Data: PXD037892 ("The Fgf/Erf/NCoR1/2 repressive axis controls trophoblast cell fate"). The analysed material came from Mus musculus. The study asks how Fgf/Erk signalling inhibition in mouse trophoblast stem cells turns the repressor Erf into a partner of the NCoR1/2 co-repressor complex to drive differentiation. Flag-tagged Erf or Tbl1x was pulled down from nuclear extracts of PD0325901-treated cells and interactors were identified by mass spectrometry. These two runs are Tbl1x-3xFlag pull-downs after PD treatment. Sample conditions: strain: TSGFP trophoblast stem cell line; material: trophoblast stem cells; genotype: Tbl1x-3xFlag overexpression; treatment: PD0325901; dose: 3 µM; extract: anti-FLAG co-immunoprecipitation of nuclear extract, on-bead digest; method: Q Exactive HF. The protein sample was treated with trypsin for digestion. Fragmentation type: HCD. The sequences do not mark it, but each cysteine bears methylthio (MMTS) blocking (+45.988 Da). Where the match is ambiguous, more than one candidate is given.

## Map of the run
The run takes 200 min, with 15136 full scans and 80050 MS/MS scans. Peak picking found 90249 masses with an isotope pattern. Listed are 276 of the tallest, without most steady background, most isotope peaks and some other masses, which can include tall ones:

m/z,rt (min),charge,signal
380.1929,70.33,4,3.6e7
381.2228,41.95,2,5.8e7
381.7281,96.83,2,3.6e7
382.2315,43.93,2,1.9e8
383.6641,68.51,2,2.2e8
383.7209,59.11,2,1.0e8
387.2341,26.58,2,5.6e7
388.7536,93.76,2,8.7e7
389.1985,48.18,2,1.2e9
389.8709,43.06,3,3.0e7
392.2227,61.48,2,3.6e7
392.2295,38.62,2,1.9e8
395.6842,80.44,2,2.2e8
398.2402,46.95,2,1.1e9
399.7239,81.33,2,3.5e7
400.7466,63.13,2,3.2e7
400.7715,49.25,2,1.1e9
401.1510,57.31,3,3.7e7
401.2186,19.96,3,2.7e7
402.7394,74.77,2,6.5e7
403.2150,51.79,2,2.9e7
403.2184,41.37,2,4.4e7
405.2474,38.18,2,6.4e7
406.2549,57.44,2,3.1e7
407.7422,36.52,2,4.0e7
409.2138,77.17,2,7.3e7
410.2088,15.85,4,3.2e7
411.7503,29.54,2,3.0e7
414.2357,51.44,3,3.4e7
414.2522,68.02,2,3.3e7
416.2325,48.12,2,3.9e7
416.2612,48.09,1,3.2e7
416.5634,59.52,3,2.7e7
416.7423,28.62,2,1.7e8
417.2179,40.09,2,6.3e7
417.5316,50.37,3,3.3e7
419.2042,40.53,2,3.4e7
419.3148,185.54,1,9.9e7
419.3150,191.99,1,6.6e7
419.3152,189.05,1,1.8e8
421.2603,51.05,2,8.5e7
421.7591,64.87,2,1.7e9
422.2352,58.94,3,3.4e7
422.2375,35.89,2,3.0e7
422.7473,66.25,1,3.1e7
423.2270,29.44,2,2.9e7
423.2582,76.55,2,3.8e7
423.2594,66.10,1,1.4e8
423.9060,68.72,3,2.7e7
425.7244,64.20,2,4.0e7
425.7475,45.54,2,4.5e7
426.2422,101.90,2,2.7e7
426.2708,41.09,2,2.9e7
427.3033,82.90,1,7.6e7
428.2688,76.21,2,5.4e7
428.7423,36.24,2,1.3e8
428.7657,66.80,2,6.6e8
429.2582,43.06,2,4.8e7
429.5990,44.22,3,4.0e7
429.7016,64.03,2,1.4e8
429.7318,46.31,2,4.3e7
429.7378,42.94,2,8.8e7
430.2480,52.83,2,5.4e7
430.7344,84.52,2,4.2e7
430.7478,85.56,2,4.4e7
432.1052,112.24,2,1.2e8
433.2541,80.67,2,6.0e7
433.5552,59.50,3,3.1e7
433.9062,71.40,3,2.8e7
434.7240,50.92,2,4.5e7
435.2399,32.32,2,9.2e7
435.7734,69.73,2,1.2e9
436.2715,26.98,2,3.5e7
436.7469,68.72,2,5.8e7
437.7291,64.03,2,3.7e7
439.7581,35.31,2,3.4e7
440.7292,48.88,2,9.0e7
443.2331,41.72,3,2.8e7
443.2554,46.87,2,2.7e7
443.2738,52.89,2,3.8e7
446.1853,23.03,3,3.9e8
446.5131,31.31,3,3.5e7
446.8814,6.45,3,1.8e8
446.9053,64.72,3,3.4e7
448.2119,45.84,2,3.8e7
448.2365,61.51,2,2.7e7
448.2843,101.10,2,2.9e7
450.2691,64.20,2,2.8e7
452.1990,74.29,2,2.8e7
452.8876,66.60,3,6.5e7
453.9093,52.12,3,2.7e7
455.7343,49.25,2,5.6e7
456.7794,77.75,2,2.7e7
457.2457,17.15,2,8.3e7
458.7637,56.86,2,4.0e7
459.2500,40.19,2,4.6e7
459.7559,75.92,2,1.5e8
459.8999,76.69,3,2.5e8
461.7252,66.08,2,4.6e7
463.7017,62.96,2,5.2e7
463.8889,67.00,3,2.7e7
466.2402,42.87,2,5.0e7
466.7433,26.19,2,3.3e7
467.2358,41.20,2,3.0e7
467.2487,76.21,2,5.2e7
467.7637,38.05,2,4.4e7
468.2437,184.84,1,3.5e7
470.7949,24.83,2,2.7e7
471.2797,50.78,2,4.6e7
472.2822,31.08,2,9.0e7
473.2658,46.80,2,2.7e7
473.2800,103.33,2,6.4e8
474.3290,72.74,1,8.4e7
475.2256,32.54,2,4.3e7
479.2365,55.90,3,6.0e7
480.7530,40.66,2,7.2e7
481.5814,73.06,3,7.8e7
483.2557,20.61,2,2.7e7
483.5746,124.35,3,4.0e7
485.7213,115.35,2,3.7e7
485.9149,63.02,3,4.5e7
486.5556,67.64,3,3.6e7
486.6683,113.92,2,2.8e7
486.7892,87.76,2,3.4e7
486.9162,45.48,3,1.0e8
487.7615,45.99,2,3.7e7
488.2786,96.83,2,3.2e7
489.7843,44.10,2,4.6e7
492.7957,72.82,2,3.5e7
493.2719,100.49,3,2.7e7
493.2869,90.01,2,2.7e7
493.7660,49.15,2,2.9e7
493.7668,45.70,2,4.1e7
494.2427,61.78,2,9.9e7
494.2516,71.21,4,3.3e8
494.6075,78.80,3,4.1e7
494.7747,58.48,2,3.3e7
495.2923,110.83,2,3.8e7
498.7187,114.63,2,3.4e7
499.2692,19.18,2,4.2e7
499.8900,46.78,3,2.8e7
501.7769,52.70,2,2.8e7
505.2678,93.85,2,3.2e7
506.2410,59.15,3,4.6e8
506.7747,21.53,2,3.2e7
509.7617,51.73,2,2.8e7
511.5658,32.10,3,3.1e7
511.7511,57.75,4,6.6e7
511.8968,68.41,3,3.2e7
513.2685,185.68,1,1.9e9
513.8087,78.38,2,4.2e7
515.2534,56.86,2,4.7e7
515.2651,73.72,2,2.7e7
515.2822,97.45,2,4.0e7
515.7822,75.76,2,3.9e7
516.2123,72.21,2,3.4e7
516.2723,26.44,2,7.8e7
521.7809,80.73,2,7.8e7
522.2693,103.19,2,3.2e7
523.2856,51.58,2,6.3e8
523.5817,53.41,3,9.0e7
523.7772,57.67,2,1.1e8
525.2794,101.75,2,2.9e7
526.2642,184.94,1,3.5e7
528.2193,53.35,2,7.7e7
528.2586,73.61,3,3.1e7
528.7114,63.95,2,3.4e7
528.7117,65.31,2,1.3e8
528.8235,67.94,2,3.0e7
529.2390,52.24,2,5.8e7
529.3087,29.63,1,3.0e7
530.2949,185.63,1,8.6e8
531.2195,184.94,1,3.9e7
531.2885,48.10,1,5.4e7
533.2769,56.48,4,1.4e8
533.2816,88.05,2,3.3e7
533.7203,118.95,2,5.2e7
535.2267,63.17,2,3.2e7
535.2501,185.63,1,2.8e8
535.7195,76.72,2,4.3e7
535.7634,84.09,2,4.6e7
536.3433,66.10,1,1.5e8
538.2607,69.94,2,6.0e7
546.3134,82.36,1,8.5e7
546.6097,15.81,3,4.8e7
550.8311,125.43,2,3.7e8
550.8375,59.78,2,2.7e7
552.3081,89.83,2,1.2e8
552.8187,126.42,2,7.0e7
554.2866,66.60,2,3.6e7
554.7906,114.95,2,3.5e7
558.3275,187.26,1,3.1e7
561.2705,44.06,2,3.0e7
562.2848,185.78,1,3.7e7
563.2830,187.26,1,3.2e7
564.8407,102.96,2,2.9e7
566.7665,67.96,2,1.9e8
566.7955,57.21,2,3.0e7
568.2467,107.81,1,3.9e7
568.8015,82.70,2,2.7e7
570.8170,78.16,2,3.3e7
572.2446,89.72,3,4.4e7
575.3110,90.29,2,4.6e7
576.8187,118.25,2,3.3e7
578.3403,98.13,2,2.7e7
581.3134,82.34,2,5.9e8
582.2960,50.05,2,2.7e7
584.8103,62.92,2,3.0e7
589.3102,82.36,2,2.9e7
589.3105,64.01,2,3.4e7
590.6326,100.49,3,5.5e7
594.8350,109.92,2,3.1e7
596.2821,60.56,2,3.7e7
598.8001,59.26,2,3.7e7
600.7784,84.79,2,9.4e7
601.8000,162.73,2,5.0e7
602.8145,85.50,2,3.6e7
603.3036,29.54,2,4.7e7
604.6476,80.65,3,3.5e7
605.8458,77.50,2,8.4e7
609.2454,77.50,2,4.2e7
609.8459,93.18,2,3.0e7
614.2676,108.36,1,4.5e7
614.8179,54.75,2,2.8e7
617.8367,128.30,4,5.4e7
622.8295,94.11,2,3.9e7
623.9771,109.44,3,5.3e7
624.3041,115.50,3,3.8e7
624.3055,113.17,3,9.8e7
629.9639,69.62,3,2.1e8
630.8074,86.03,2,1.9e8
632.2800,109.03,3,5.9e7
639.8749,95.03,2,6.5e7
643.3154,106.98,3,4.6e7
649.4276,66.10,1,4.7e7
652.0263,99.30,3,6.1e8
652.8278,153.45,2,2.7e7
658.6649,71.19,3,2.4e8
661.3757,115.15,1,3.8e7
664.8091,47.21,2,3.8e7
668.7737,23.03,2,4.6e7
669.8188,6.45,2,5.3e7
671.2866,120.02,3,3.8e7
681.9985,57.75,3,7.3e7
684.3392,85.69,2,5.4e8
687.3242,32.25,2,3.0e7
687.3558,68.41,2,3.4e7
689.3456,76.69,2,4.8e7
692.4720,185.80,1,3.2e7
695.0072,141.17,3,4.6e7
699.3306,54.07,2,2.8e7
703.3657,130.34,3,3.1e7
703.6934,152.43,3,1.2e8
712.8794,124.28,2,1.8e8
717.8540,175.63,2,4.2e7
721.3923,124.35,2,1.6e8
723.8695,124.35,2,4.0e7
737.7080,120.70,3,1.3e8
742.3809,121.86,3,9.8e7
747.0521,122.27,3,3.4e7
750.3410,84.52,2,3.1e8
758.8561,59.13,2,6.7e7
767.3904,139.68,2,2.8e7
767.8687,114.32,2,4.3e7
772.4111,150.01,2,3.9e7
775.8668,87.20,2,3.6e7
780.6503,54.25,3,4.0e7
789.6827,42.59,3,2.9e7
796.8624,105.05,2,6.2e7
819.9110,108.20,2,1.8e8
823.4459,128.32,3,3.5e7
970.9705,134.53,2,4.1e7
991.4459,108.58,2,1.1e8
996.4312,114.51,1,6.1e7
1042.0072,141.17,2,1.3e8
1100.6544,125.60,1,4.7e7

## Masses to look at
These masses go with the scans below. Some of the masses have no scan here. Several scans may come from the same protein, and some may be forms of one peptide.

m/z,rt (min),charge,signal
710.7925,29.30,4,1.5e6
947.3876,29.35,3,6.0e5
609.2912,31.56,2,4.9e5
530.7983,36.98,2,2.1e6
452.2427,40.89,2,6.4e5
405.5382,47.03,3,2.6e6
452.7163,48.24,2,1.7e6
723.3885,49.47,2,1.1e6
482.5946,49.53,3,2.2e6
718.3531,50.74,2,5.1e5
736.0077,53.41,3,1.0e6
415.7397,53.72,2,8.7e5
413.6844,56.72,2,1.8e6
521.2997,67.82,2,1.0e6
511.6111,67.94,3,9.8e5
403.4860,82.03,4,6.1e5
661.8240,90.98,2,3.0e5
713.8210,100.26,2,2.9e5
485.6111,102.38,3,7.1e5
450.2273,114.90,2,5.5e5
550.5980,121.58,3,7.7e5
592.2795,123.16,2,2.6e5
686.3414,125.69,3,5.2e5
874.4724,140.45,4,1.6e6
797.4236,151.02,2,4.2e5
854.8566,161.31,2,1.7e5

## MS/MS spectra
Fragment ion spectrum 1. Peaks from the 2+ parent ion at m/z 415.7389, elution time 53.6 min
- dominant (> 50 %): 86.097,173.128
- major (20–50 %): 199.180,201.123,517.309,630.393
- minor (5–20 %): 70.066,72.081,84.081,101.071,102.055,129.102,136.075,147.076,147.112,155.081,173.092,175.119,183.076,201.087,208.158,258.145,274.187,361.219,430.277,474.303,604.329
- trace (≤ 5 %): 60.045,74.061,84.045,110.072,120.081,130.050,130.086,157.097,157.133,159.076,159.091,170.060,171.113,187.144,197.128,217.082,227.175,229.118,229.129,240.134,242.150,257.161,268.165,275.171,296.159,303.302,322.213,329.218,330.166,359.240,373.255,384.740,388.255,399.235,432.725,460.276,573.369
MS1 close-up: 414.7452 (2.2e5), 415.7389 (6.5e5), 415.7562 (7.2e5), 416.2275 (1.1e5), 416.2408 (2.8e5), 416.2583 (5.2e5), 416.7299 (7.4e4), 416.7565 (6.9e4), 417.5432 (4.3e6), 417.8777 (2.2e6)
Likeliest peptide: EALSGVVR
Conf.: confident, 99%
Source protein: Huntingtin-interacting protein 1-related protein (Hip1r, Q9JKY5)
Labelled peaks:
m/z 175.119: y1 +R
m/z 274.187: y2 +V
m/z 373.255: y3 +V
m/z 430.277: y4 +G
m/z 517.309: y5 +S
m/z 630.393: y6 +L
m/z 201.087: b2 +EA
m/z 257.161: y2-NH3
m/z 183.076: b2-H2O
m/z 296.159: b3-H2O
m/z 102.055: a1
m/z 173.092: a2
m/z 129.102: int(GV-CO)
m/z 157.097: int(GV)
m/z 60.045: imm. S
m/z 72.081: imm. V
m/z 84.045: imm. E-H2O
m/z 86.097: imm. L/I
Likely co-fragmented peptide: TVGVIVSR (2+), giving b2 201.123, b3 258.145, y3 361.219, y4 474.303, y5 573.369

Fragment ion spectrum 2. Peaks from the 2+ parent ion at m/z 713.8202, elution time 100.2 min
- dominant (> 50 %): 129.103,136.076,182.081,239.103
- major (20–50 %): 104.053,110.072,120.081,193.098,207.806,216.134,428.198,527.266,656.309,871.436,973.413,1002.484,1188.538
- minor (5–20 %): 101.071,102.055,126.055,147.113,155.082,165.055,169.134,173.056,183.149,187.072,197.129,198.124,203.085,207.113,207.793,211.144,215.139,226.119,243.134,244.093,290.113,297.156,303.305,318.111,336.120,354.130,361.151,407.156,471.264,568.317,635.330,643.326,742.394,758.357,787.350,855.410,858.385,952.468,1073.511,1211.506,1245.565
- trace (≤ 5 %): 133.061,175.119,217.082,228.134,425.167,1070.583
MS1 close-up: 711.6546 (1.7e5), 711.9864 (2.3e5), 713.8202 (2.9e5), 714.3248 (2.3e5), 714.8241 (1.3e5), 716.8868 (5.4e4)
Likeliest peptide: SKPGAAMVEMADGY
Conf.: confident, 99%
Source protein: Heterogeneous nuclear ribonucleoprotein L (Hnrnpl, Q8R081)
Labelled peaks:
m/z 182.081: y1 +Y
m/z 239.103: y2 +G
m/z 354.130: y3 +D
m/z 425.167: y4 +A
m/z 1211.506: y12
m/z 216.134: b2 +SK
m/z 643.326: b7
m/z 742.394: b8 +V
m/z 871.436: b9 +E
m/z 1002.484: b10 +M
m/z 1073.511: b11 +A
m/z 1188.538: b12 +D
m/z 1245.565: b13 +G
m/z 336.120: y3-H2O
m/z 407.156: y4-H2O
m/z 198.124: b2-H2O
m/z 155.082: int(PG)
m/z 173.056: int(DG)
m/z 187.072: int(AD)
m/z 203.085: int(AM)
m/z 226.119: int(PGA)
m/z 244.093: int(ADG)
m/z 297.156: int(PGAA)
m/z 318.111: int(MAD)
m/z 428.198: int(PGAAM)
m/z 527.266: int(PGAAMV)
m/z 102.055: imm. E
m/z 104.053: imm. M
m/z 136.076: imm. Y

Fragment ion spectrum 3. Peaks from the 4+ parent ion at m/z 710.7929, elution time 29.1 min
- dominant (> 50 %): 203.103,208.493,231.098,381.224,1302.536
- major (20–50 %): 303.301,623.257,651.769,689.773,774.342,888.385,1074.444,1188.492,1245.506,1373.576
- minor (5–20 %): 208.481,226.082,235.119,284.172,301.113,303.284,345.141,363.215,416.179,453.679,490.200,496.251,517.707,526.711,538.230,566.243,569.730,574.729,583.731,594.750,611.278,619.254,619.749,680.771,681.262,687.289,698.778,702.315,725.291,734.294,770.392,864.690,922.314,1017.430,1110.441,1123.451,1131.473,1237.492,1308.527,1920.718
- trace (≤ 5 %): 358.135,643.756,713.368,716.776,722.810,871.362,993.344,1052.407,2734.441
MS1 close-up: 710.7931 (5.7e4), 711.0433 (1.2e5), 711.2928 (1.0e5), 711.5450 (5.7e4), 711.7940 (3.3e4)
Likeliest peptide: TENAGDQHGGGGGGGSGAAGGGGGENYDDPHK
Conf.: confident, 99%
Source protein: Heterogeneous nuclear ribonucleoprotein L (Hnrnpl, Q8R081)
Labelled peaks:
m/z 284.172: y2 +HK
m/z 381.224: y3 +P
m/z 496.251: y4 +D
m/z 611.278: y5 +D
m/z 774.342: y6 +Y
m/z 888.385: y7 +N
m/z 1017.430: y8 +E
m/z 1074.444: y9 +G
m/z 1131.473: y10 +G
m/z 566.243: y10^2
m/z 1188.492: y11 +G
m/z 594.750: y11^2
m/z 1245.506: y12 +G
m/z 623.257: y12^2
m/z 1302.536: y13 +G
m/z 651.769: y13^2
m/z 1373.576: y14 +A
m/z 687.289: y14^2
m/z 722.810: y15^2 +A
m/z 231.098: b2 +TE
m/z 345.141: b3 +N
m/z 416.179: b4 +A
m/z 569.730: b13^2
m/z 698.778: b17^2
m/z 734.294: b18^2 +A
m/z 363.215: y3-H2O
m/z 871.362: y7-NH3
m/z 689.773: b17-H2O^2
m/z 725.291: b18-H2O^2
m/z 203.103: a2
m/z 235.119: int(PH)
m/z 301.113: int(GDQ)
m/z 358.135: int(NAGD)

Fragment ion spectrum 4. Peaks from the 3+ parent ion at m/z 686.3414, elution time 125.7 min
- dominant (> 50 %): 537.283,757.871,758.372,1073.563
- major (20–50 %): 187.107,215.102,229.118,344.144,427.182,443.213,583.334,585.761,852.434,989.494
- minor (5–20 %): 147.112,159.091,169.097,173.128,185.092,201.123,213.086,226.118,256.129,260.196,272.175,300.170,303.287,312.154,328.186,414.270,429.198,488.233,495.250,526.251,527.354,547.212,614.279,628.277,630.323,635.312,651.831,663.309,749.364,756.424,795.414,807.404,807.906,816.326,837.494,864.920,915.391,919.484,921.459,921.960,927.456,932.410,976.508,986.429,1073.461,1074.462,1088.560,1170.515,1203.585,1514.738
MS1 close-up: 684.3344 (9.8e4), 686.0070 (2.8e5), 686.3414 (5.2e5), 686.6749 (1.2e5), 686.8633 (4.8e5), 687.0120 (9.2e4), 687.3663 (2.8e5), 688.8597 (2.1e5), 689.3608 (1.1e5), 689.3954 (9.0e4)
Likeliest peptide: no reliable match
A peptide near this m/z would explain some peaks: SLPSAVYCIEDK (2+), giving y1 147.112, b2 201.123, y6 816.326, y7 915.391, y8 986.429, y9 1073.461, y10 1170.515

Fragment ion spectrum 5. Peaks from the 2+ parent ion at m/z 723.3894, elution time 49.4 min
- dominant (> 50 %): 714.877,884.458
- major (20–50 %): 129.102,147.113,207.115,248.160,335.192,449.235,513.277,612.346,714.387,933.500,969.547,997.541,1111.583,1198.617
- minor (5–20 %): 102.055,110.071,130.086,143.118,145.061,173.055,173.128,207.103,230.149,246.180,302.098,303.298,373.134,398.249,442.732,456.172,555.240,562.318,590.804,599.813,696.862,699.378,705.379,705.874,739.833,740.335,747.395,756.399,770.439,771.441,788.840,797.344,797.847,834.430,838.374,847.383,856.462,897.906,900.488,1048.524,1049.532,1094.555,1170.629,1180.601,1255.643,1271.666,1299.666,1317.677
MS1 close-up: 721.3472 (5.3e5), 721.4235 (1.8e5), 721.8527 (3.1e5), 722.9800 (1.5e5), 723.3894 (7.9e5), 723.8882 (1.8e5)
Likeliest peptide: RLQDVSGQLNSTK
Conf.: confident, 99%
Source protein: Bromodomain-containing protein 2 (Brd2, Q7JJ13)
Labelled peaks:
m/z 147.113: y1 +K
m/z 248.160: y2 +T
m/z 335.192: y3 +S
m/z 449.235: y4 +N
m/z 562.318: y5 +L
m/z 747.395: y7 +GQ
m/z 834.430: y8 +S
m/z 933.500: y9 +V
m/z 1048.524: y10 +D
m/z 398.249: b3 +RLQ
m/z 513.277: b4 +D
m/z 612.346: b5 +V
m/z 699.378: b6 +S
m/z 756.399: b7 +G
m/z 884.458: b8 +Q
m/z 442.732: b8^2
m/z 997.541: b9 +L
m/z 1111.583: b10 +N
m/z 1198.617: b11 +S
m/z 599.813: b11^2
m/z 1299.666: b12 +T
m/z 129.102: y1-H2O
m/z 130.086: y1-NH3
m/z 230.149: y2-H2O
m/z 1271.666: y12-H2O
m/z 1094.555: b10-NH3
m/z 1180.601: b11-H2O
m/z 590.804: b11-H2O^2
m/z 856.462: a8
m/z 969.547: a9
m/z 1170.629: a11
m/z 714.387: parent-H2O^2
m/z 714.877: parent-NH3^2
m/z 145.061: int(SG)
m/z 1049.532: y10 iso1

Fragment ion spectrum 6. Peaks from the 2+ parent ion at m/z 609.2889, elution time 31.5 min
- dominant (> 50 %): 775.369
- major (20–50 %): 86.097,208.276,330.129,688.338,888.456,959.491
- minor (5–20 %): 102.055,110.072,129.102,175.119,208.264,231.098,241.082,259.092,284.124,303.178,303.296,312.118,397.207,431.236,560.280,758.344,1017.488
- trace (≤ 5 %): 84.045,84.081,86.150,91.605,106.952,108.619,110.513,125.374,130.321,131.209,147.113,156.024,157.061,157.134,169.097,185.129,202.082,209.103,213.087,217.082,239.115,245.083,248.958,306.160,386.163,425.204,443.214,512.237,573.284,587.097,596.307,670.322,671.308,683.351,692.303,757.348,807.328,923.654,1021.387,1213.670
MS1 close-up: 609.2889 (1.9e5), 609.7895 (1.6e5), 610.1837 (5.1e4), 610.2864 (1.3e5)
Likeliest peptide: EEALSQEQQR
Conf.: confident, 99%
Source protein: Huntingtin-interacting protein 1-related protein (Hip1r, Q9JKY5)
Labelled peaks:
m/z 175.119: y1 +R
m/z 303.178: y2 +Q
m/z 431.236: y3 +Q
m/z 560.280: y4 +E
m/z 688.338: y5 +Q
m/z 775.369: y6 +S
m/z 888.456: y7 +L
m/z 959.491: y8 +A
m/z 259.092: b2 +EE
m/z 330.129: b3 +A
m/z 443.214: b4 +L
m/z 670.322: y5-H2O
m/z 671.308: y5-NH3
m/z 758.344: y6-NH3
m/z 241.082: b2-H2O
m/z 312.118: b3-H2O
m/z 425.204: b4-H2O
m/z 512.237: b5-H2O
m/z 102.055: a1
m/z 231.098: a2
m/z 157.134: int(AL-CO)
m/z 185.129: int(AL)
m/z 84.045: imm. E-H2O
m/z 86.097: imm. L/I

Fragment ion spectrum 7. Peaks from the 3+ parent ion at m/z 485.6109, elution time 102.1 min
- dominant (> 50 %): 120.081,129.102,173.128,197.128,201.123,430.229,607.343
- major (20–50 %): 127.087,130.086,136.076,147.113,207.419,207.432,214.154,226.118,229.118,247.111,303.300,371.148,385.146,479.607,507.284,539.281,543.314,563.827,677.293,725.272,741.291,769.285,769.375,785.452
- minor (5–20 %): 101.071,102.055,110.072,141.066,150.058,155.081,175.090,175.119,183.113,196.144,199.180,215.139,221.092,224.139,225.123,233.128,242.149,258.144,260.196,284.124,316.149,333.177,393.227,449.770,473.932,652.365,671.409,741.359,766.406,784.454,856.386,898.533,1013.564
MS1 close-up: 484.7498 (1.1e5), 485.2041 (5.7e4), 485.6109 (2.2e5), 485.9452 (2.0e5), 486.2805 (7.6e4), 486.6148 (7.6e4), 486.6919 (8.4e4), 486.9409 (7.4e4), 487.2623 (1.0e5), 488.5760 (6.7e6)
Likeliest peptide: QLSLDINKLPGEK
Conf.: confident, 99%
Source protein: Bromodomain-containing protein 2 (Brd2, Q7JJ13) (or a close relative)
Labelled peaks:
m/z 147.113: y1 +K
m/z 333.177: y3 +GE
m/z 430.229: y4 +P
m/z 543.314: y5 +L
m/z 671.409: y6 +K
m/z 785.452: y7 +N
m/z 393.227: y7^2
m/z 898.533: y8 +I
m/z 449.770: y8^2
m/z 1013.564: y9 +D
m/z 507.284: y9^2
m/z 563.827: y10^2 +L
m/z 607.343: y11^2 +S
m/z 242.149: b2 +QL
m/z 129.102: y1-H2O
m/z 130.086: y1-NH3
m/z 258.144: y2-H2O
m/z 316.149: y3-NH3
m/z 224.139: b2-H2O
m/z 225.123: b2-NH3
m/z 539.281: b5-H2O
m/z 652.365: b6-H2O
m/z 766.406: b7-H2O
m/z 101.071: a1
m/z 214.154: a2
m/z 479.607: parent-H2O^3
m/z 284.124: int(PGE)
m/z 102.055: imm. E

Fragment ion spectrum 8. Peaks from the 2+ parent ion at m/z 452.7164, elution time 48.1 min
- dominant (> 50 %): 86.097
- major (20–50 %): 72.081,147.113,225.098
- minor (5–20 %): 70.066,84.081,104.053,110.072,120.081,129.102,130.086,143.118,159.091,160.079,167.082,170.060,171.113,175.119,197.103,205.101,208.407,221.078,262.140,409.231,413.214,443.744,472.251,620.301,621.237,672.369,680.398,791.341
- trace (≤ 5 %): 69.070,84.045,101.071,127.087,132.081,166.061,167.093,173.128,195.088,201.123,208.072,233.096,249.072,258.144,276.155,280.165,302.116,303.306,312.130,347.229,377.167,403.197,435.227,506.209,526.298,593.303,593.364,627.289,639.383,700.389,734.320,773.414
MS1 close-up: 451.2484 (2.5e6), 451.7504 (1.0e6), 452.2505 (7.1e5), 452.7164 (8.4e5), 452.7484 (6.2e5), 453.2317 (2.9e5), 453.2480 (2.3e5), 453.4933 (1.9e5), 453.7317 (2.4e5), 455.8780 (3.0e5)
Likeliest peptide: IGIDEDDK
Conf.: confident, 99%
Source protein: Bromodomain-containing protein 2 (Brd2, Q7JJ13)
Labelled peaks:
m/z 147.113: y1 +K
m/z 262.140: y2 +D
m/z 377.167: y3 +D
m/z 506.209: y4 +E
m/z 621.237: y5 +D
m/z 734.320: y6 +I
m/z 791.341: y7 +G
m/z 171.113: b2 +IG
m/z 129.102: y1-H2O
m/z 130.086: y1-NH3
m/z 302.116: y5-H2O^2
m/z 143.118: a2
m/z 84.045: imm. E-H2O
m/z 84.081: imm. K-NH3
m/z 86.097: imm. L/I
Likely co-fragmented peptide: SHSVFSIK (2+), giving b2 225.098, b3 312.130, y3 347.229, y5 593.364, y6 680.398

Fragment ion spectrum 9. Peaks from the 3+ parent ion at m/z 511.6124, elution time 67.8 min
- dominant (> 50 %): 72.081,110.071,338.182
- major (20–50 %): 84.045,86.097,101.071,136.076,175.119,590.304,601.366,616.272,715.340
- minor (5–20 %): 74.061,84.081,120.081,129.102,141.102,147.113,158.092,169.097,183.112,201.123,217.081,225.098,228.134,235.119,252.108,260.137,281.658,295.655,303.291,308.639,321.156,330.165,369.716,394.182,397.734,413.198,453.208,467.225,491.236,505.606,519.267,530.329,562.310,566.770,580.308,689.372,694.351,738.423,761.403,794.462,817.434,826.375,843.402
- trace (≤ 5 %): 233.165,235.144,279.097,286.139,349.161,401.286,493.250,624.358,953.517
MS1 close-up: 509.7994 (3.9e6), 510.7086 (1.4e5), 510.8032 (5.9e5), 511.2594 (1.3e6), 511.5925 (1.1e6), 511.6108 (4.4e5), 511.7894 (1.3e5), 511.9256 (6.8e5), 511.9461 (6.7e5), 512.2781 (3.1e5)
Likeliest peptide: HSELINTHAELLR
Conf.: confident, 99%
Source protein: Huntingtin-interacting protein 1-related protein (Hip1r, Q9JKY5)
Labelled peaks:
m/z 175.119: y1 +R
m/z 401.286: y3 +LL
m/z 530.329: y4 +E
m/z 601.366: y5 +A
m/z 738.423: y6 +H
m/z 369.716: y6^2
m/z 953.517: y8 +NT
m/z 225.098: b2 +HS
m/z 467.225: b4 +EL
m/z 580.308: b5 +I
m/z 694.351: b6 +N
m/z 566.770: b10^2
m/z 158.092: y1-NH3
m/z 689.372: y12-H2O^2
m/z 493.250: b9-H2O^2
m/z 505.606: parent-H2O^3
m/z 330.165: int(SEL)
m/z 74.061: imm. T
m/z 84.045: imm. E-H2O
m/z 86.097: imm. L/I
m/z 110.071: imm. H
Likely co-fragmented peptide: VPHNAAVQVYDYR (3+), giving y2 338.182, y3 453.208, b5 519.267, b6 590.304, y4 616.272, y5 715.340, b8 817.434, y6 843.402

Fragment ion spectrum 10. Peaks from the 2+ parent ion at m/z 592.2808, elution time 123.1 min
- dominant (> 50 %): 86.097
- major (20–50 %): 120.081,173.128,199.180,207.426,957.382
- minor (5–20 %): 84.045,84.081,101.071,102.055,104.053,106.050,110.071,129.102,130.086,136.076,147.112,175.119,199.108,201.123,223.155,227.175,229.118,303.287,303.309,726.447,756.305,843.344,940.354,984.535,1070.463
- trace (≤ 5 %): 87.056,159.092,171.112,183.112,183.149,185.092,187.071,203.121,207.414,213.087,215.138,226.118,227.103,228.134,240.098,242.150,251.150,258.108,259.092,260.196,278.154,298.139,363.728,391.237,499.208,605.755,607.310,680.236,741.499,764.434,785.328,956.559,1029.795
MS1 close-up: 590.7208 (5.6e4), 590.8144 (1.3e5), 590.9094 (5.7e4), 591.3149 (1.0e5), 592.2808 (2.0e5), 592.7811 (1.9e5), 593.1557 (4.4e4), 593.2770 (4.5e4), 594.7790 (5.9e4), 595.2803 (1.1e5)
Likeliest peptide: ILNSCTDLMK
Conf.: confident, 99%
Source protein: Huntingtin-interacting protein 1-related protein (Hip1r, Q9JKY5)
Labelled peaks:
m/z 147.112: y1 +K
m/z 278.154: y2 +M
m/z 391.237: y3 +L
m/z 607.310: y5 +TD
m/z 756.305: y6 +C
m/z 843.344: y7 +S
m/z 957.382: y8 +N
m/z 1070.463: y9 +L
m/z 227.175: b2 +IL
m/z 129.102: y1-H2O
m/z 130.086: y1-NH3
m/z 940.354: y8-NH3
m/z 199.180: a2
m/z 201.123: int(DL-CO)
m/z 228.134: int(LN)
m/z 229.118: int(DL)
m/z 84.081: imm. K-NH3
m/z 86.097: imm. L/I
m/z 87.056: imm. N
m/z 104.053: imm. M

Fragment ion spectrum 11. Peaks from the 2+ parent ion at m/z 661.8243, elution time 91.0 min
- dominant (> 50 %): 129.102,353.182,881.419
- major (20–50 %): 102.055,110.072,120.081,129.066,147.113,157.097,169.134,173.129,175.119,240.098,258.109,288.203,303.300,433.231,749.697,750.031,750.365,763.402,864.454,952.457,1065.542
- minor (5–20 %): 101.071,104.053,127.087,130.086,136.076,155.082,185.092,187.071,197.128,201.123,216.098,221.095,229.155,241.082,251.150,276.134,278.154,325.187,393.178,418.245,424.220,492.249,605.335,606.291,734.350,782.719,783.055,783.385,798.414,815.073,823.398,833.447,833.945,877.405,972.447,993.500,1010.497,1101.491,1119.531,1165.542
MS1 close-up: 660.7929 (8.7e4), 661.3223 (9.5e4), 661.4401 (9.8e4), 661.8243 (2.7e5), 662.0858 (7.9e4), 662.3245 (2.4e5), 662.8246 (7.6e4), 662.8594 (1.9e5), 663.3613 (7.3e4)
Likeliest peptide: EQLAFQMEQAK
Conf.: confident, 99%
Source protein: Huntingtin-interacting protein 1-related protein (Hip1r, Q9JKY5)
Labelled peaks:
m/z 147.113: y1 +K
m/z 606.291: y5
m/z 734.350: y6 +Q
m/z 881.419: y7 +F
m/z 952.457: y8 +A
m/z 1065.542: y9 +L
m/z 258.109: b2 +EQ
m/z 129.102: y1-H2O
m/z 130.086: y1-NH3
m/z 201.123: y2-NH3
m/z 240.098: b2-H2O
m/z 241.082: b2-NH3
m/z 353.182: b3-H2O
m/z 424.220: b4-H2O
m/z 102.055: a1
m/z 101.071: imm. Q
m/z 104.053: imm. M
m/z 120.081: imm. F

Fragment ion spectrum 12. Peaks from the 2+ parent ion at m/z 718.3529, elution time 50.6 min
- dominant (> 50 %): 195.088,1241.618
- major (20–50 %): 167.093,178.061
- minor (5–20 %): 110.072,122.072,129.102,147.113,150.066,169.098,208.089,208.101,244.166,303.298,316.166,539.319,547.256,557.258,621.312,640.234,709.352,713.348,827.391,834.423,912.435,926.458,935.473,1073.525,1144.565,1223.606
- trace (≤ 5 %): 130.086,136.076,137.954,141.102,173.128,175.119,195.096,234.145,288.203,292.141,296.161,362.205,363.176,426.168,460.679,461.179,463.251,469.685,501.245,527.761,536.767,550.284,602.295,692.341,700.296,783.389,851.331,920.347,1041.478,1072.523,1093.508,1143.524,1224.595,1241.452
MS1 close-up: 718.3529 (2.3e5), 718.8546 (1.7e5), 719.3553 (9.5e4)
Likeliest peptide: GHPAFVNYSTSQK
Conf.: confident, 99%
Source protein: Heterogeneous nuclear ribonucleoprotein L (Hnrnpl, Q8R081)
Labelled peaks:
m/z 147.113: y1 +K
m/z 362.205: y3 +SQ
m/z 463.251: y4 +T
m/z 550.284: y5 +S
m/z 713.348: y6 +Y
m/z 827.391: y7 +N
m/z 926.458: y8 +V
m/z 1073.525: y9 +F
m/z 1144.565: y10 +A
m/z 1241.618: y11 +P
m/z 621.312: y11^2
m/z 195.088: b2 +GH
m/z 292.141: b3 +P
m/z 363.176: b4 +A
m/z 129.102: y1-H2O
m/z 130.086: y1-NH3
m/z 1223.606: y11-H2O
m/z 1224.595: y11-NH3
m/z 1143.524: b11-H2O
m/z 167.093: a2
m/z 709.352: parent-H2O^2
m/z 141.102: int(PA-CO)
m/z 169.098: int(PA)
m/z 316.166: int(PAF)
m/z 692.341: int(PAFVNY)
m/z 110.072: imm. H
m/z 136.076: imm. Y

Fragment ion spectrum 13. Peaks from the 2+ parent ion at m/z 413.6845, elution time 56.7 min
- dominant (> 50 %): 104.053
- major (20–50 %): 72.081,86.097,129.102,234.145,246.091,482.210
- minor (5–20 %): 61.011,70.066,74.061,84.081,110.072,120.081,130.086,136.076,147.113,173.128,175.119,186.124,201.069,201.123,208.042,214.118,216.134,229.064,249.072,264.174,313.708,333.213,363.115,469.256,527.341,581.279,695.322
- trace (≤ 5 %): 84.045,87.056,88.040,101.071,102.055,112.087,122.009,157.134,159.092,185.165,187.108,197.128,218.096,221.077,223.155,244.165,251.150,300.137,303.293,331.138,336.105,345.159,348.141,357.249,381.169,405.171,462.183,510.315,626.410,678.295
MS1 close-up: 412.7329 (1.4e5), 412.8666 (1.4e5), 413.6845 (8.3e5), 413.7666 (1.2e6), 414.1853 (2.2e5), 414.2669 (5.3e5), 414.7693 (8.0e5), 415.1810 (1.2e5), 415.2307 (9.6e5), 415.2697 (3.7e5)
Likeliest peptide: MNVCVSK
Conf.: confident, 99%
Source protein: Heterogeneous nuclear ribonucleoprotein L (Hnrnpl, Q8R081)
Labelled peaks:
m/z 147.113: y1 +K
m/z 234.145: y2 +S
m/z 333.213: y3 +V
m/z 482.210: y4 +C
m/z 581.279: y5 +V
m/z 695.322: y6 +N
m/z 246.091: b2 +MN
m/z 345.159: b3 +V
m/z 129.102: y1-H2O
m/z 130.086: y1-NH3
m/z 216.134: y2-H2O
m/z 678.295: y6-NH3
m/z 229.064: b2-NH3
m/z 218.096: a2
m/z 405.171: parent-NH3^2
m/z 186.124: int(NV-CO)
m/z 187.108: int(VS)
m/z 214.118: int(NV)
m/z 221.077: int(VC-CO)
m/z 249.072: int(VC)
m/z 336.105: int(CVS)
m/z 348.141: int(VCV)
m/z 363.115: int(NVC)
m/z 462.183: int(NVCV)
m/z 72.081: imm. V
m/z 84.081: imm. K-NH3
m/z 87.056: imm. N
m/z 104.053: imm. M

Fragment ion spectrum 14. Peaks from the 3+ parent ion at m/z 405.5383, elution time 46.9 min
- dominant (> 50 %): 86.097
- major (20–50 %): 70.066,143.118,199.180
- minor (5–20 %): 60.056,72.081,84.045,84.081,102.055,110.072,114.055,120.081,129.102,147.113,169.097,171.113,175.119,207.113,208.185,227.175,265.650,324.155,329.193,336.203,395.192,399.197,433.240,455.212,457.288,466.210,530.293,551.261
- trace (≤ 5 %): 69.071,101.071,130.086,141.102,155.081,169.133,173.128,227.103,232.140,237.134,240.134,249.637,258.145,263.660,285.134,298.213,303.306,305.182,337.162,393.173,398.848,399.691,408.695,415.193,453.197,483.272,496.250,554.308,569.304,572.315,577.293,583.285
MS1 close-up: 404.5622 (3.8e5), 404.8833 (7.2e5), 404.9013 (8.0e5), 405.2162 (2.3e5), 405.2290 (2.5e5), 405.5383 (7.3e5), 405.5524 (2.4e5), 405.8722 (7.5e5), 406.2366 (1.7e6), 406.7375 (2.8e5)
Compared with scan 8, this peptide measures about 310.17 Da heavier. The peaks in common include that scan's b2. Shifted by that mass: that scan's y1 to 457.288 (y4 here), y2 to 572.315 (y5 here).
Likeliest peptide: IGIDEDDKGPR
Conf.: confident, 99%
Source protein: Bromodomain-containing protein 2 (Brd2, Q7JJ13)
Labelled peaks:
m/z 175.119: y1 +R
m/z 329.193: y3 +GP
m/z 457.288: y4 +K
m/z 572.315: y5 +D
m/z 408.695: y7^2 +ED
m/z 466.210: y8^2 +D
m/z 551.261: y10^2 +GI
m/z 171.113: b2 +IG
m/z 554.308: y5-H2O
m/z 399.691: y7-H2O^2
m/z 143.118: a2
m/z 70.066: imm. P
m/z 84.045: imm. E-H2O
m/z 84.081: imm. K-NH3
m/z 86.097: imm. L/I
m/z 102.055: imm. E
Likely co-fragmented peptide: VVHFAEPGAGTK (3+), giving y1 147.113, y3 305.182, b3 336.203, y5 433.240, b4 483.272, y6 530.293

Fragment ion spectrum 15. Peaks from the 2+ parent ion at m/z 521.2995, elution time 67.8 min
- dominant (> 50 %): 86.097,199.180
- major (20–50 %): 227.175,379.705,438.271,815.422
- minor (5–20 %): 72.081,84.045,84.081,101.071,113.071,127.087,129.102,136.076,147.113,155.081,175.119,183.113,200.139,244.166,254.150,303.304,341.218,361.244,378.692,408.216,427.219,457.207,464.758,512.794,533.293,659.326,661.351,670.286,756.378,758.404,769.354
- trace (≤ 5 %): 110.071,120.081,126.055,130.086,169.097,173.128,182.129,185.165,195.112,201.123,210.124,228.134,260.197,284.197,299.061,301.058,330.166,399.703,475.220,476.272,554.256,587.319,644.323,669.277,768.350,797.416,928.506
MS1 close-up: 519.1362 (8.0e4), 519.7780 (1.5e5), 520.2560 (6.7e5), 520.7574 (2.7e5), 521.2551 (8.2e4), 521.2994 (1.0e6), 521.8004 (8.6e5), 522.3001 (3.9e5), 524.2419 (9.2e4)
Likeliest peptide: no confident match

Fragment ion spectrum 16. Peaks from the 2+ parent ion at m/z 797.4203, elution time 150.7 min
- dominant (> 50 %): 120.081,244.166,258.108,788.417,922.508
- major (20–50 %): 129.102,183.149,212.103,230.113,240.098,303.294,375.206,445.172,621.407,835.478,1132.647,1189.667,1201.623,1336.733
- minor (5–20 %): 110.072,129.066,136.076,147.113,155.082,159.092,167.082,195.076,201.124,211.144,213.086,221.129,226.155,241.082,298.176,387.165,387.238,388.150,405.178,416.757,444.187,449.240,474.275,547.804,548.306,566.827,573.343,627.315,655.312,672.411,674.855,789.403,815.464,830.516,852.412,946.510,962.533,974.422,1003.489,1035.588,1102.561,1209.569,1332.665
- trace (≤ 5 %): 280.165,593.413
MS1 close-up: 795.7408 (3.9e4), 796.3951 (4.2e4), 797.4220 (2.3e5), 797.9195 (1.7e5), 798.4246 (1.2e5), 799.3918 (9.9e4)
Likeliest peptide: QEFGPISYVVVMPK
Conf.: confident, 99%
Source protein: Heterogeneous nuclear ribonucleoprotein L (Hnrnpl, Q8R081)
Labelled peaks:
m/z 147.113: y1 +K
m/z 244.166: y2 +P
m/z 375.206: y3 +M
m/z 474.275: y4 +V
m/z 573.343: y5 +V
m/z 672.411: y6 +V
m/z 835.478: y7 +Y
m/z 922.508: y8 +S
m/z 1035.588: y9 +I
m/z 1132.647: y10 +P
m/z 566.827: y10^2
m/z 1189.667: y11 +G
m/z 1336.733: y12 +F
m/z 258.108: b2 +QE
m/z 405.178: b3 +F
m/z 129.102: y1-H2O
m/z 226.155: y2-H2O
m/z 240.098: b2-H2O
m/z 241.082: b2-NH3
m/z 387.165: b3-H2O
m/z 388.150: b3-NH3
m/z 444.187: b4-H2O
m/z 445.172: b4-NH3
m/z 655.312: b6-NH3
m/z 1003.489: b9-H2O
m/z 1102.561: b10-H2O
m/z 1201.623: b11-H2O
m/z 1332.665: b12-H2O
m/z 230.113: a2
m/z 788.417: parent-H2O^2
m/z 155.082: int(GP)
m/z 183.149: int(PI-CO)
m/z 201.124: int(IS)
m/z 211.144: int(PI)
m/z 280.165: int(PIS-H2O)
m/z 298.176: int(PIS)
m/z 449.240: int(SYVV)
m/z 120.081: imm. F
m/z 136.076: imm. Y

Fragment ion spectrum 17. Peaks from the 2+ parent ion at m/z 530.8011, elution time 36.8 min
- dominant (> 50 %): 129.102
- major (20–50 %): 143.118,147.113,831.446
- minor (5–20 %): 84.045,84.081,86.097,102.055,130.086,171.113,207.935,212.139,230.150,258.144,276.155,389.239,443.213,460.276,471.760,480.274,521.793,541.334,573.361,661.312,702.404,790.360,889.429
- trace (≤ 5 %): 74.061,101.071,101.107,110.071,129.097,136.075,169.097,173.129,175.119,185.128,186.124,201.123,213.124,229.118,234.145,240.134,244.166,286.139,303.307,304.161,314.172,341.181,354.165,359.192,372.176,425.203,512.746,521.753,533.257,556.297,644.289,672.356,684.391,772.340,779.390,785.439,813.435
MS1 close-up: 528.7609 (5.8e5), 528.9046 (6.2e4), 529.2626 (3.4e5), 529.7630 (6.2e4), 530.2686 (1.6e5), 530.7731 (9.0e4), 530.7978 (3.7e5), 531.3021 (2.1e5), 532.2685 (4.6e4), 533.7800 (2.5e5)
Likeliest peptide: TKEELALEK
Conf.: fairly confident, 90%
Source protein: Bromodomain-containing protein 2 (Brd2, Q7JJ13)
Labelled peaks:
m/z 147.113: y1 +K
m/z 276.155: y2 +E
m/z 389.239: y3 +L
m/z 460.276: y4 +A
m/z 573.361: y5 +L
m/z 702.404: y6 +E
m/z 831.446: y7 +E
m/z 480.274: y8^2 +K
m/z 230.150: b2 +TK
m/z 359.192: b3 +E
m/z 672.356: b6 +ELA
m/z 785.439: b7 +L
m/z 129.102: y1-H2O
m/z 130.086: y1-NH3
m/z 258.144: y2-H2O
m/z 684.391: y6-H2O
m/z 813.435: y7-H2O
m/z 471.760: y8-NH3^2
m/z 212.139: b2-H2O
m/z 213.124: b2-NH3
m/z 341.181: b3-H2O
m/z 74.061: a1
m/z 521.793: parent-H2O^2
m/z 185.128: int(LA)
m/z 314.172: int(ELA)
m/z 354.165: int(EEL-H2O)
m/z 372.176: int(EEL)
m/z 443.213: int(EELA)
m/z 84.045: imm. E-H2O
m/z 84.081: imm. K-NH3
m/z 86.097: imm. L/I
m/z 101.107: imm. K
m/z 102.055: imm. E

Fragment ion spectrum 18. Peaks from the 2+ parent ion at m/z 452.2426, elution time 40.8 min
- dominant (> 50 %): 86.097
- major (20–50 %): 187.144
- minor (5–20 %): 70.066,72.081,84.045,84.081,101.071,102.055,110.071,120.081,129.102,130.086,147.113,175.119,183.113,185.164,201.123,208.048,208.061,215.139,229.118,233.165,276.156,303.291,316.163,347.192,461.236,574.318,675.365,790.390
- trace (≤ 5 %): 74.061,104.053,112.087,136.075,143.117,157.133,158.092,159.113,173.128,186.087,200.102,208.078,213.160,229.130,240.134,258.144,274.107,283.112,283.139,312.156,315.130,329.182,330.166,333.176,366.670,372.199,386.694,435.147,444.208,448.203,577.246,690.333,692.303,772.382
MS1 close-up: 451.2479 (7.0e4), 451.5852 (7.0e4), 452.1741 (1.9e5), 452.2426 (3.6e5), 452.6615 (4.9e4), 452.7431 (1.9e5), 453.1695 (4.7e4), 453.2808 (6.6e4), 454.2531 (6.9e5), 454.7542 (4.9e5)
Likeliest peptide: LDTLNAEK
Conf.: confident, 99%
Source protein: Huntingtin-interacting protein 1-related protein (Hip1r, Q9JKY5)
Labelled peaks:
m/z 147.113: y1 +K
m/z 276.156: y2 +E
m/z 347.192: y3 +A
m/z 461.236: y4 +N
m/z 574.318: y5 +L
m/z 675.365: y6 +T
m/z 790.390: y7 +D
m/z 229.118: b2 +LD
m/z 330.166: b3 +T
m/z 129.102: y1-H2O
m/z 130.086: y1-NH3
m/z 258.144: y2-H2O
m/z 329.182: y3-H2O
m/z 444.208: y4-NH3
m/z 772.382: y7-H2O
m/z 386.694: y7-H2O^2
m/z 312.156: b3-H2O
m/z 201.123: a2
m/z 158.092: int(NA-CO)
m/z 186.087: int(NA)
m/z 187.144: int(TL-CO)
m/z 215.139: int(TL)
m/z 315.130: int(NAE)
m/z 74.061: imm. T
m/z 84.045: imm. E-H2O
m/z 84.081: imm. K-NH3
m/z 86.097: imm. L/I
m/z 102.055: imm. E

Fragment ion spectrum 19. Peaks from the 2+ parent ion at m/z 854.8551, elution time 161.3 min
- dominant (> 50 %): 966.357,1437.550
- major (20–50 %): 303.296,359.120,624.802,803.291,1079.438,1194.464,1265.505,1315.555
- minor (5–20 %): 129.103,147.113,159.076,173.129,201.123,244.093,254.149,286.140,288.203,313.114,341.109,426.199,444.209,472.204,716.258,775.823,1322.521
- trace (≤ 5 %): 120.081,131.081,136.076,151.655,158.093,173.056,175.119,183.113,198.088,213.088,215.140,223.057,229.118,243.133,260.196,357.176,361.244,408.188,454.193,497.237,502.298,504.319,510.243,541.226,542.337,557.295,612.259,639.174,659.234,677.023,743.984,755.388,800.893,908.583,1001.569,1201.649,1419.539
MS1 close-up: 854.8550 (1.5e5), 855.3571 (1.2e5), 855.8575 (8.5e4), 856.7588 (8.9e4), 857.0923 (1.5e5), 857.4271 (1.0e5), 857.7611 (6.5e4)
Likeliest peptide: ASLN[Deamidated]GADIYSGCCTLK
Conf.: confident, 99%
Source protein: Heterogeneous nuclear ribonucleoprotein L (Hnrnpl, Q8R081)
Labelled peaks:
m/z 147.113: y1 +K
m/z 260.196: y2 +L
m/z 361.244: y3 +T
m/z 510.243: y4 +C
m/z 659.234: y5 +C
m/z 716.258: y6 +G
m/z 803.291: y7 +S
m/z 966.357: y8 +Y
m/z 1079.438: y9 +I
m/z 1194.464: y10 +D
m/z 1265.505: y11 +A
m/z 1322.521: y12 +G
m/z 1437.550: y13 +N[Deamidated]
m/z 775.823: y14^2 +L
m/z 159.076: b2 +AS
m/z 444.209: b5 +LN[Deamidated]G
m/z 129.103: y1-H2O
m/z 1419.539: y13-H2O
m/z 254.149: b3-H2O
m/z 426.199: b5-H2O
m/z 497.237: b6-H2O
m/z 612.259: b7-H2O
m/z 131.081: a2
m/z 173.056: int(N[Deamidated]G)
m/z 173.129: int(SL-CO)
m/z 183.113: int(SL-H2O)
m/z 201.123: int(SL)
m/z 215.140: int(TL)
m/z 229.118: int(LN[Deamidated])
m/z 244.093: int(N[Deamidated]GA)
m/z 286.140: int(LN[Deamidated]G)
m/z 357.176: int(LN[Deamidated]GA)
m/z 359.120: int(N[Deamidated]GAD)
m/z 136.076: imm. Y

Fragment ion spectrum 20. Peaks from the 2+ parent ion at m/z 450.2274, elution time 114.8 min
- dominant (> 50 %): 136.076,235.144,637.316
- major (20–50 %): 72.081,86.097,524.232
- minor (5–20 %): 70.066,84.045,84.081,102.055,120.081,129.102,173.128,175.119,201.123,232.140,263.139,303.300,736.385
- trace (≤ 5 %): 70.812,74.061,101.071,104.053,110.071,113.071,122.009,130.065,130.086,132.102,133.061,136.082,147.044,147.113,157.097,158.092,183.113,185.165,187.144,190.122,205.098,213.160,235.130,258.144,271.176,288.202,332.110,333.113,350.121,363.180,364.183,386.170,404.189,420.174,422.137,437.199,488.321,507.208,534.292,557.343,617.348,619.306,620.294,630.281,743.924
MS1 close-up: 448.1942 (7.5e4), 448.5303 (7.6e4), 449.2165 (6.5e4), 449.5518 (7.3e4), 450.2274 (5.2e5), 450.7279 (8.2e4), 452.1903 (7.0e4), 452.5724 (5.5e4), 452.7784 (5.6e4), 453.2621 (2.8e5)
Likeliest peptide: YVLSCLR
Conf.: confident, 99%
Source protein: Bromodomain-containing protein 2 (Brd2, Q7JJ13)
Labelled peaks:
m/z 175.119: y1 +R
m/z 288.202: y2 +L
m/z 437.199: y3 +C
m/z 524.232: y4 +S
m/z 637.316: y5 +L
m/z 736.385: y6 +V
m/z 263.139: b2 +YV
m/z 158.092: y1-NH3
m/z 271.176: y2-NH3
m/z 420.174: y3-NH3
m/z 507.208: y4-NH3
m/z 619.306: y5-H2O
m/z 620.294: y5-NH3
m/z 235.144: a2
m/z 173.128: int(LS-CO)
m/z 183.113: int(LS-H2O)
m/z 185.165: int(VL-CO)
m/z 201.123: int(LS)
m/z 213.160: int(VL)
m/z 332.110: int(LSC-H2O)
m/z 350.121: int(LSC)
m/z 72.081: imm. V
m/z 86.097: imm. L/I
m/z 136.076: imm. Y

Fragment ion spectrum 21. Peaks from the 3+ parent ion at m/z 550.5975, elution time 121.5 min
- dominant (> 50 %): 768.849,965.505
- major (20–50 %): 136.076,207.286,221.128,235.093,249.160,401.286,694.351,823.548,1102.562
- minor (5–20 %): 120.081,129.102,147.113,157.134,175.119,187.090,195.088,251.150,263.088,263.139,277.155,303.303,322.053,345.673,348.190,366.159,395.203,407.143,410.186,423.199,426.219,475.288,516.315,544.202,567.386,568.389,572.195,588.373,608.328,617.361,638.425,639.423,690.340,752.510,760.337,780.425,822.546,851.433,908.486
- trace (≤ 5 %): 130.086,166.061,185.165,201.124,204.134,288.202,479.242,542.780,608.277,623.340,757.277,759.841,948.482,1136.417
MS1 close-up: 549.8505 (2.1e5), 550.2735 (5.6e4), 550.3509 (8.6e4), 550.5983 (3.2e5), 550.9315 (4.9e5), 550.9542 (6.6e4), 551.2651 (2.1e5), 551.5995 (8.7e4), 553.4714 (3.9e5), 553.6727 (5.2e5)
Likeliest peptide: ICGDIHGQYTDLLR
Conf.: confident, 99%
Source protein: Serine/threonine-protein phosphatase PP1-beta catalytic subunit (Ppp1cb, P62141)
Labelled peaks:
m/z 175.119: y1 +R
m/z 288.202: y2 +L
m/z 401.286: y3 +L
m/z 516.315: y4 +D
m/z 617.361: y5 +T
m/z 780.425: y6 +Y
m/z 908.486: y7 +Q
m/z 965.505: y8 +G
m/z 1102.562: y9 +H
m/z 608.328: y10^2 +I
m/z 694.351: y12^2 +GD
m/z 768.849: y13^2 +C
m/z 263.088: b2 +IC
m/z 948.482: y8-NH3
m/z 542.780: y9-H2O^2
m/z 759.841: y13-H2O^2
m/z 760.337: y13-NH3^2
m/z 235.093: a2
m/z 195.088: int(HG)
m/z 251.150: int(IH)
m/z 322.053: int(CGD)
m/z 423.199: int(GDIH)
m/z 136.076: imm. Y
Likely co-fragmented peptide: YLAIAPPIIK (2+), giving y1 147.113, b2 277.155, b3 348.190, y5 567.386, y6 638.425, y8 822.546

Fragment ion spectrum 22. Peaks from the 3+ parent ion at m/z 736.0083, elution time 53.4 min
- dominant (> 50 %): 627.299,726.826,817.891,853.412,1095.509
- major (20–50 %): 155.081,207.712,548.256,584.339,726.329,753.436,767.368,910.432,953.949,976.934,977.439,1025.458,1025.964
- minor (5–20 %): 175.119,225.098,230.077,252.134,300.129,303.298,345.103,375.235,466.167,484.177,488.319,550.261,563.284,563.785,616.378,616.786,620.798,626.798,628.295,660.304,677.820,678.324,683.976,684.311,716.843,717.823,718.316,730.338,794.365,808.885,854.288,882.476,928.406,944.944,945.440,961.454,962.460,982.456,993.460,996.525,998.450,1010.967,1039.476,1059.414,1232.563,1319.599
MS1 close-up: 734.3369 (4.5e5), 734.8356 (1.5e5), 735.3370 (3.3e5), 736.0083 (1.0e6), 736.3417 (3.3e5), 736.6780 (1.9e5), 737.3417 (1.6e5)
Likeliest peptide: AGGGGSNATTLSHPGFGTSGGSSNK
Conf.: confident, 99%
Source protein: Bromodomain-containing protein 2 (Brd2, Q7JJ13)
Labelled peaks:
m/z 794.365: y9
m/z 998.450: y11 +GF
m/z 1095.509: y12 +P
m/z 548.256: y12^2
m/z 1232.563: y13 +H
m/z 616.786: y13^2
m/z 1319.599: y14 +S
m/z 660.304: y14^2
m/z 716.843: y15^2 +L
m/z 767.368: y16^2 +T
m/z 817.891: y17^2 +T
m/z 853.412: y18^2 +A
m/z 910.432: y19^2 +N
m/z 953.949: y20^2 +S
m/z 982.456: y21^2 +G
m/z 1010.967: y22^2 +G
m/z 1039.476: y23^2 +G
m/z 300.129: b5
m/z 808.885: y17-H2O^2
m/z 944.944: y20-H2O^2
m/z 945.440: y20-NH3^2
m/z 225.098: b4-H2O
m/z 484.177: b7-NH3
m/z 726.329: b17-H2O^2
m/z 726.826: b17-NH3^2
m/z 730.338: parent-NH3^3
m/z 155.081: int(PG)

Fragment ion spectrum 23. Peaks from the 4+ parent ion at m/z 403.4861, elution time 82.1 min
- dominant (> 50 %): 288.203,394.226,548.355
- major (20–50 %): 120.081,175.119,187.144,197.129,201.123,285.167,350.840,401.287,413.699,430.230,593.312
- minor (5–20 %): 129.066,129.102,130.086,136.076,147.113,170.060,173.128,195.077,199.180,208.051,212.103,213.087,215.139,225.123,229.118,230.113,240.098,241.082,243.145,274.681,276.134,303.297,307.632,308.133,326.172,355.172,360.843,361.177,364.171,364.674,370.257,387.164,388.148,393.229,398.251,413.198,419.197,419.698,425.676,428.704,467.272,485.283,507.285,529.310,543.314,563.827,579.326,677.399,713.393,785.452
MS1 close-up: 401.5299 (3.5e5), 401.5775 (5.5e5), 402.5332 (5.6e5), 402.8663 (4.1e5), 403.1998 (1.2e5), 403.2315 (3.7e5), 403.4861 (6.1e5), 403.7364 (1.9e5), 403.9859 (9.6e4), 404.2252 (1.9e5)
Against scan 7, the neutral mass is about 156.10 Da heavier. Recurring here: scan 7's y1, y4, y5, y7, y7^2, y9^2 and y10^2. Shifted by that mass: that scan's b2 to 398.251 (b3 here).
Likeliest peptide: RQLSLDINKLPGEK
Conf.: confident, 99%
Source protein: Bromodomain-containing protein 2 (Brd2, Q7JJ13) (or a close relative)
Labelled peaks:
m/z 147.113: y1 +K
m/z 430.230: y4 +PGE
m/z 543.314: y5 +L
m/z 785.452: y7 +NK
m/z 393.229: y7^2
m/z 507.285: y9^2 +DI
m/z 563.827: y10^2 +L
m/z 285.167: b2 +RQ
m/z 398.251: b3 +L
m/z 485.283: b4 +S
m/z 243.145: b4^2
m/z 713.393: b6 +LD
m/z 129.102: y1-H2O
m/z 130.086: y1-NH3
m/z 467.272: b4-H2O
m/z 370.257: a3

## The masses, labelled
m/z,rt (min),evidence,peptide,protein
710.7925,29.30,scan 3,TENAGDQHGGGGGGGSGAAGGGGGENYDDPHK,Hnrnpl
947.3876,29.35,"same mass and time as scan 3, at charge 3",TENAGDQHGGGGGGGSGAAGGGGGENYDDPHK,Hnrnpl
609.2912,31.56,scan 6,EEALSQEQQR,Hip1r
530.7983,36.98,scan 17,TKEELALEK,Brd2
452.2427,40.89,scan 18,LDTLNAEK,Hip1r
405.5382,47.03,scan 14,IGIDEDDKGPR,Brd2
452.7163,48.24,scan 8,IGIDEDDK,Brd2
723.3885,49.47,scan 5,RLQDVSGQLNSTK,Brd2
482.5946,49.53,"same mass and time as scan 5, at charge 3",RLQDVSGQLNSTK,Brd2
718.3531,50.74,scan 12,GHPAFVNYSTSQK,Hnrnpl
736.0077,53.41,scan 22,AGGGGSNATTLSHPGFGTSGGSSNK,Brd2
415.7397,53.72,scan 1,EALSGVVR,Hip1r
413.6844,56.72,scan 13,MNVCVSK,Hnrnpl
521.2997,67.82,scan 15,not assigned,-
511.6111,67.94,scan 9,HSELINTHAELLR,Hip1r
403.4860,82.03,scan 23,RQLSLDINKLPGEK,Brd2 (or a close relative)
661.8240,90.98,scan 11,EQLAFQMEQAK,Hip1r
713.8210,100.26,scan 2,SKPGAAMVEMADGY,Hnrnpl
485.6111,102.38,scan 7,QLSLDINKLPGEK,Brd2 (or a close relative)
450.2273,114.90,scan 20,YVLSCLR,Brd2
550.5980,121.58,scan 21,ICGDIHGQYTDLLR,Ppp1cb
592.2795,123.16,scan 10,ILNSCTDLMK,Hip1r
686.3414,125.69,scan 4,not assigned,-
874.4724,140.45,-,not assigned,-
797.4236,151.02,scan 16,QEFGPISYVVVMPK,Hnrnpl
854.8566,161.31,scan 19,ASLN[Deamidated]GADIYSGCCTLK,Hnrnpl

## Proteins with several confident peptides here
- Scans 1, 6, 9, 10, 11 and 18: 6 peptides of Huntingtin-interacting protein 1-related protein (Hip1r, Q9JKY5). These scans cover residues 454-466, 490-500, 549-564, 581-590 and 823-832 of its 1068 residues.
- Scans 2, 3, 12, 13, 16 and 19: 6 peptides of Heterogeneous nuclear ribonucleoprotein L (Hnrnpl, Q8R081). These scans cover residues 63-94, 120-133, 163-175, 246-261, 414-427 and 446-452 of its 586 residues.
- Scans 5, 7, 8, 14, 17, 20, 22 and 23: 8 peptides of Bromodomain-containing protein 2 (Brd2, Q7JJ13). These scans cover residues 565-575, 588-612, 646-659, 700-706, 722-730 and 737-749 of its 798 residues. 2 of the peptides could also come from a close relative.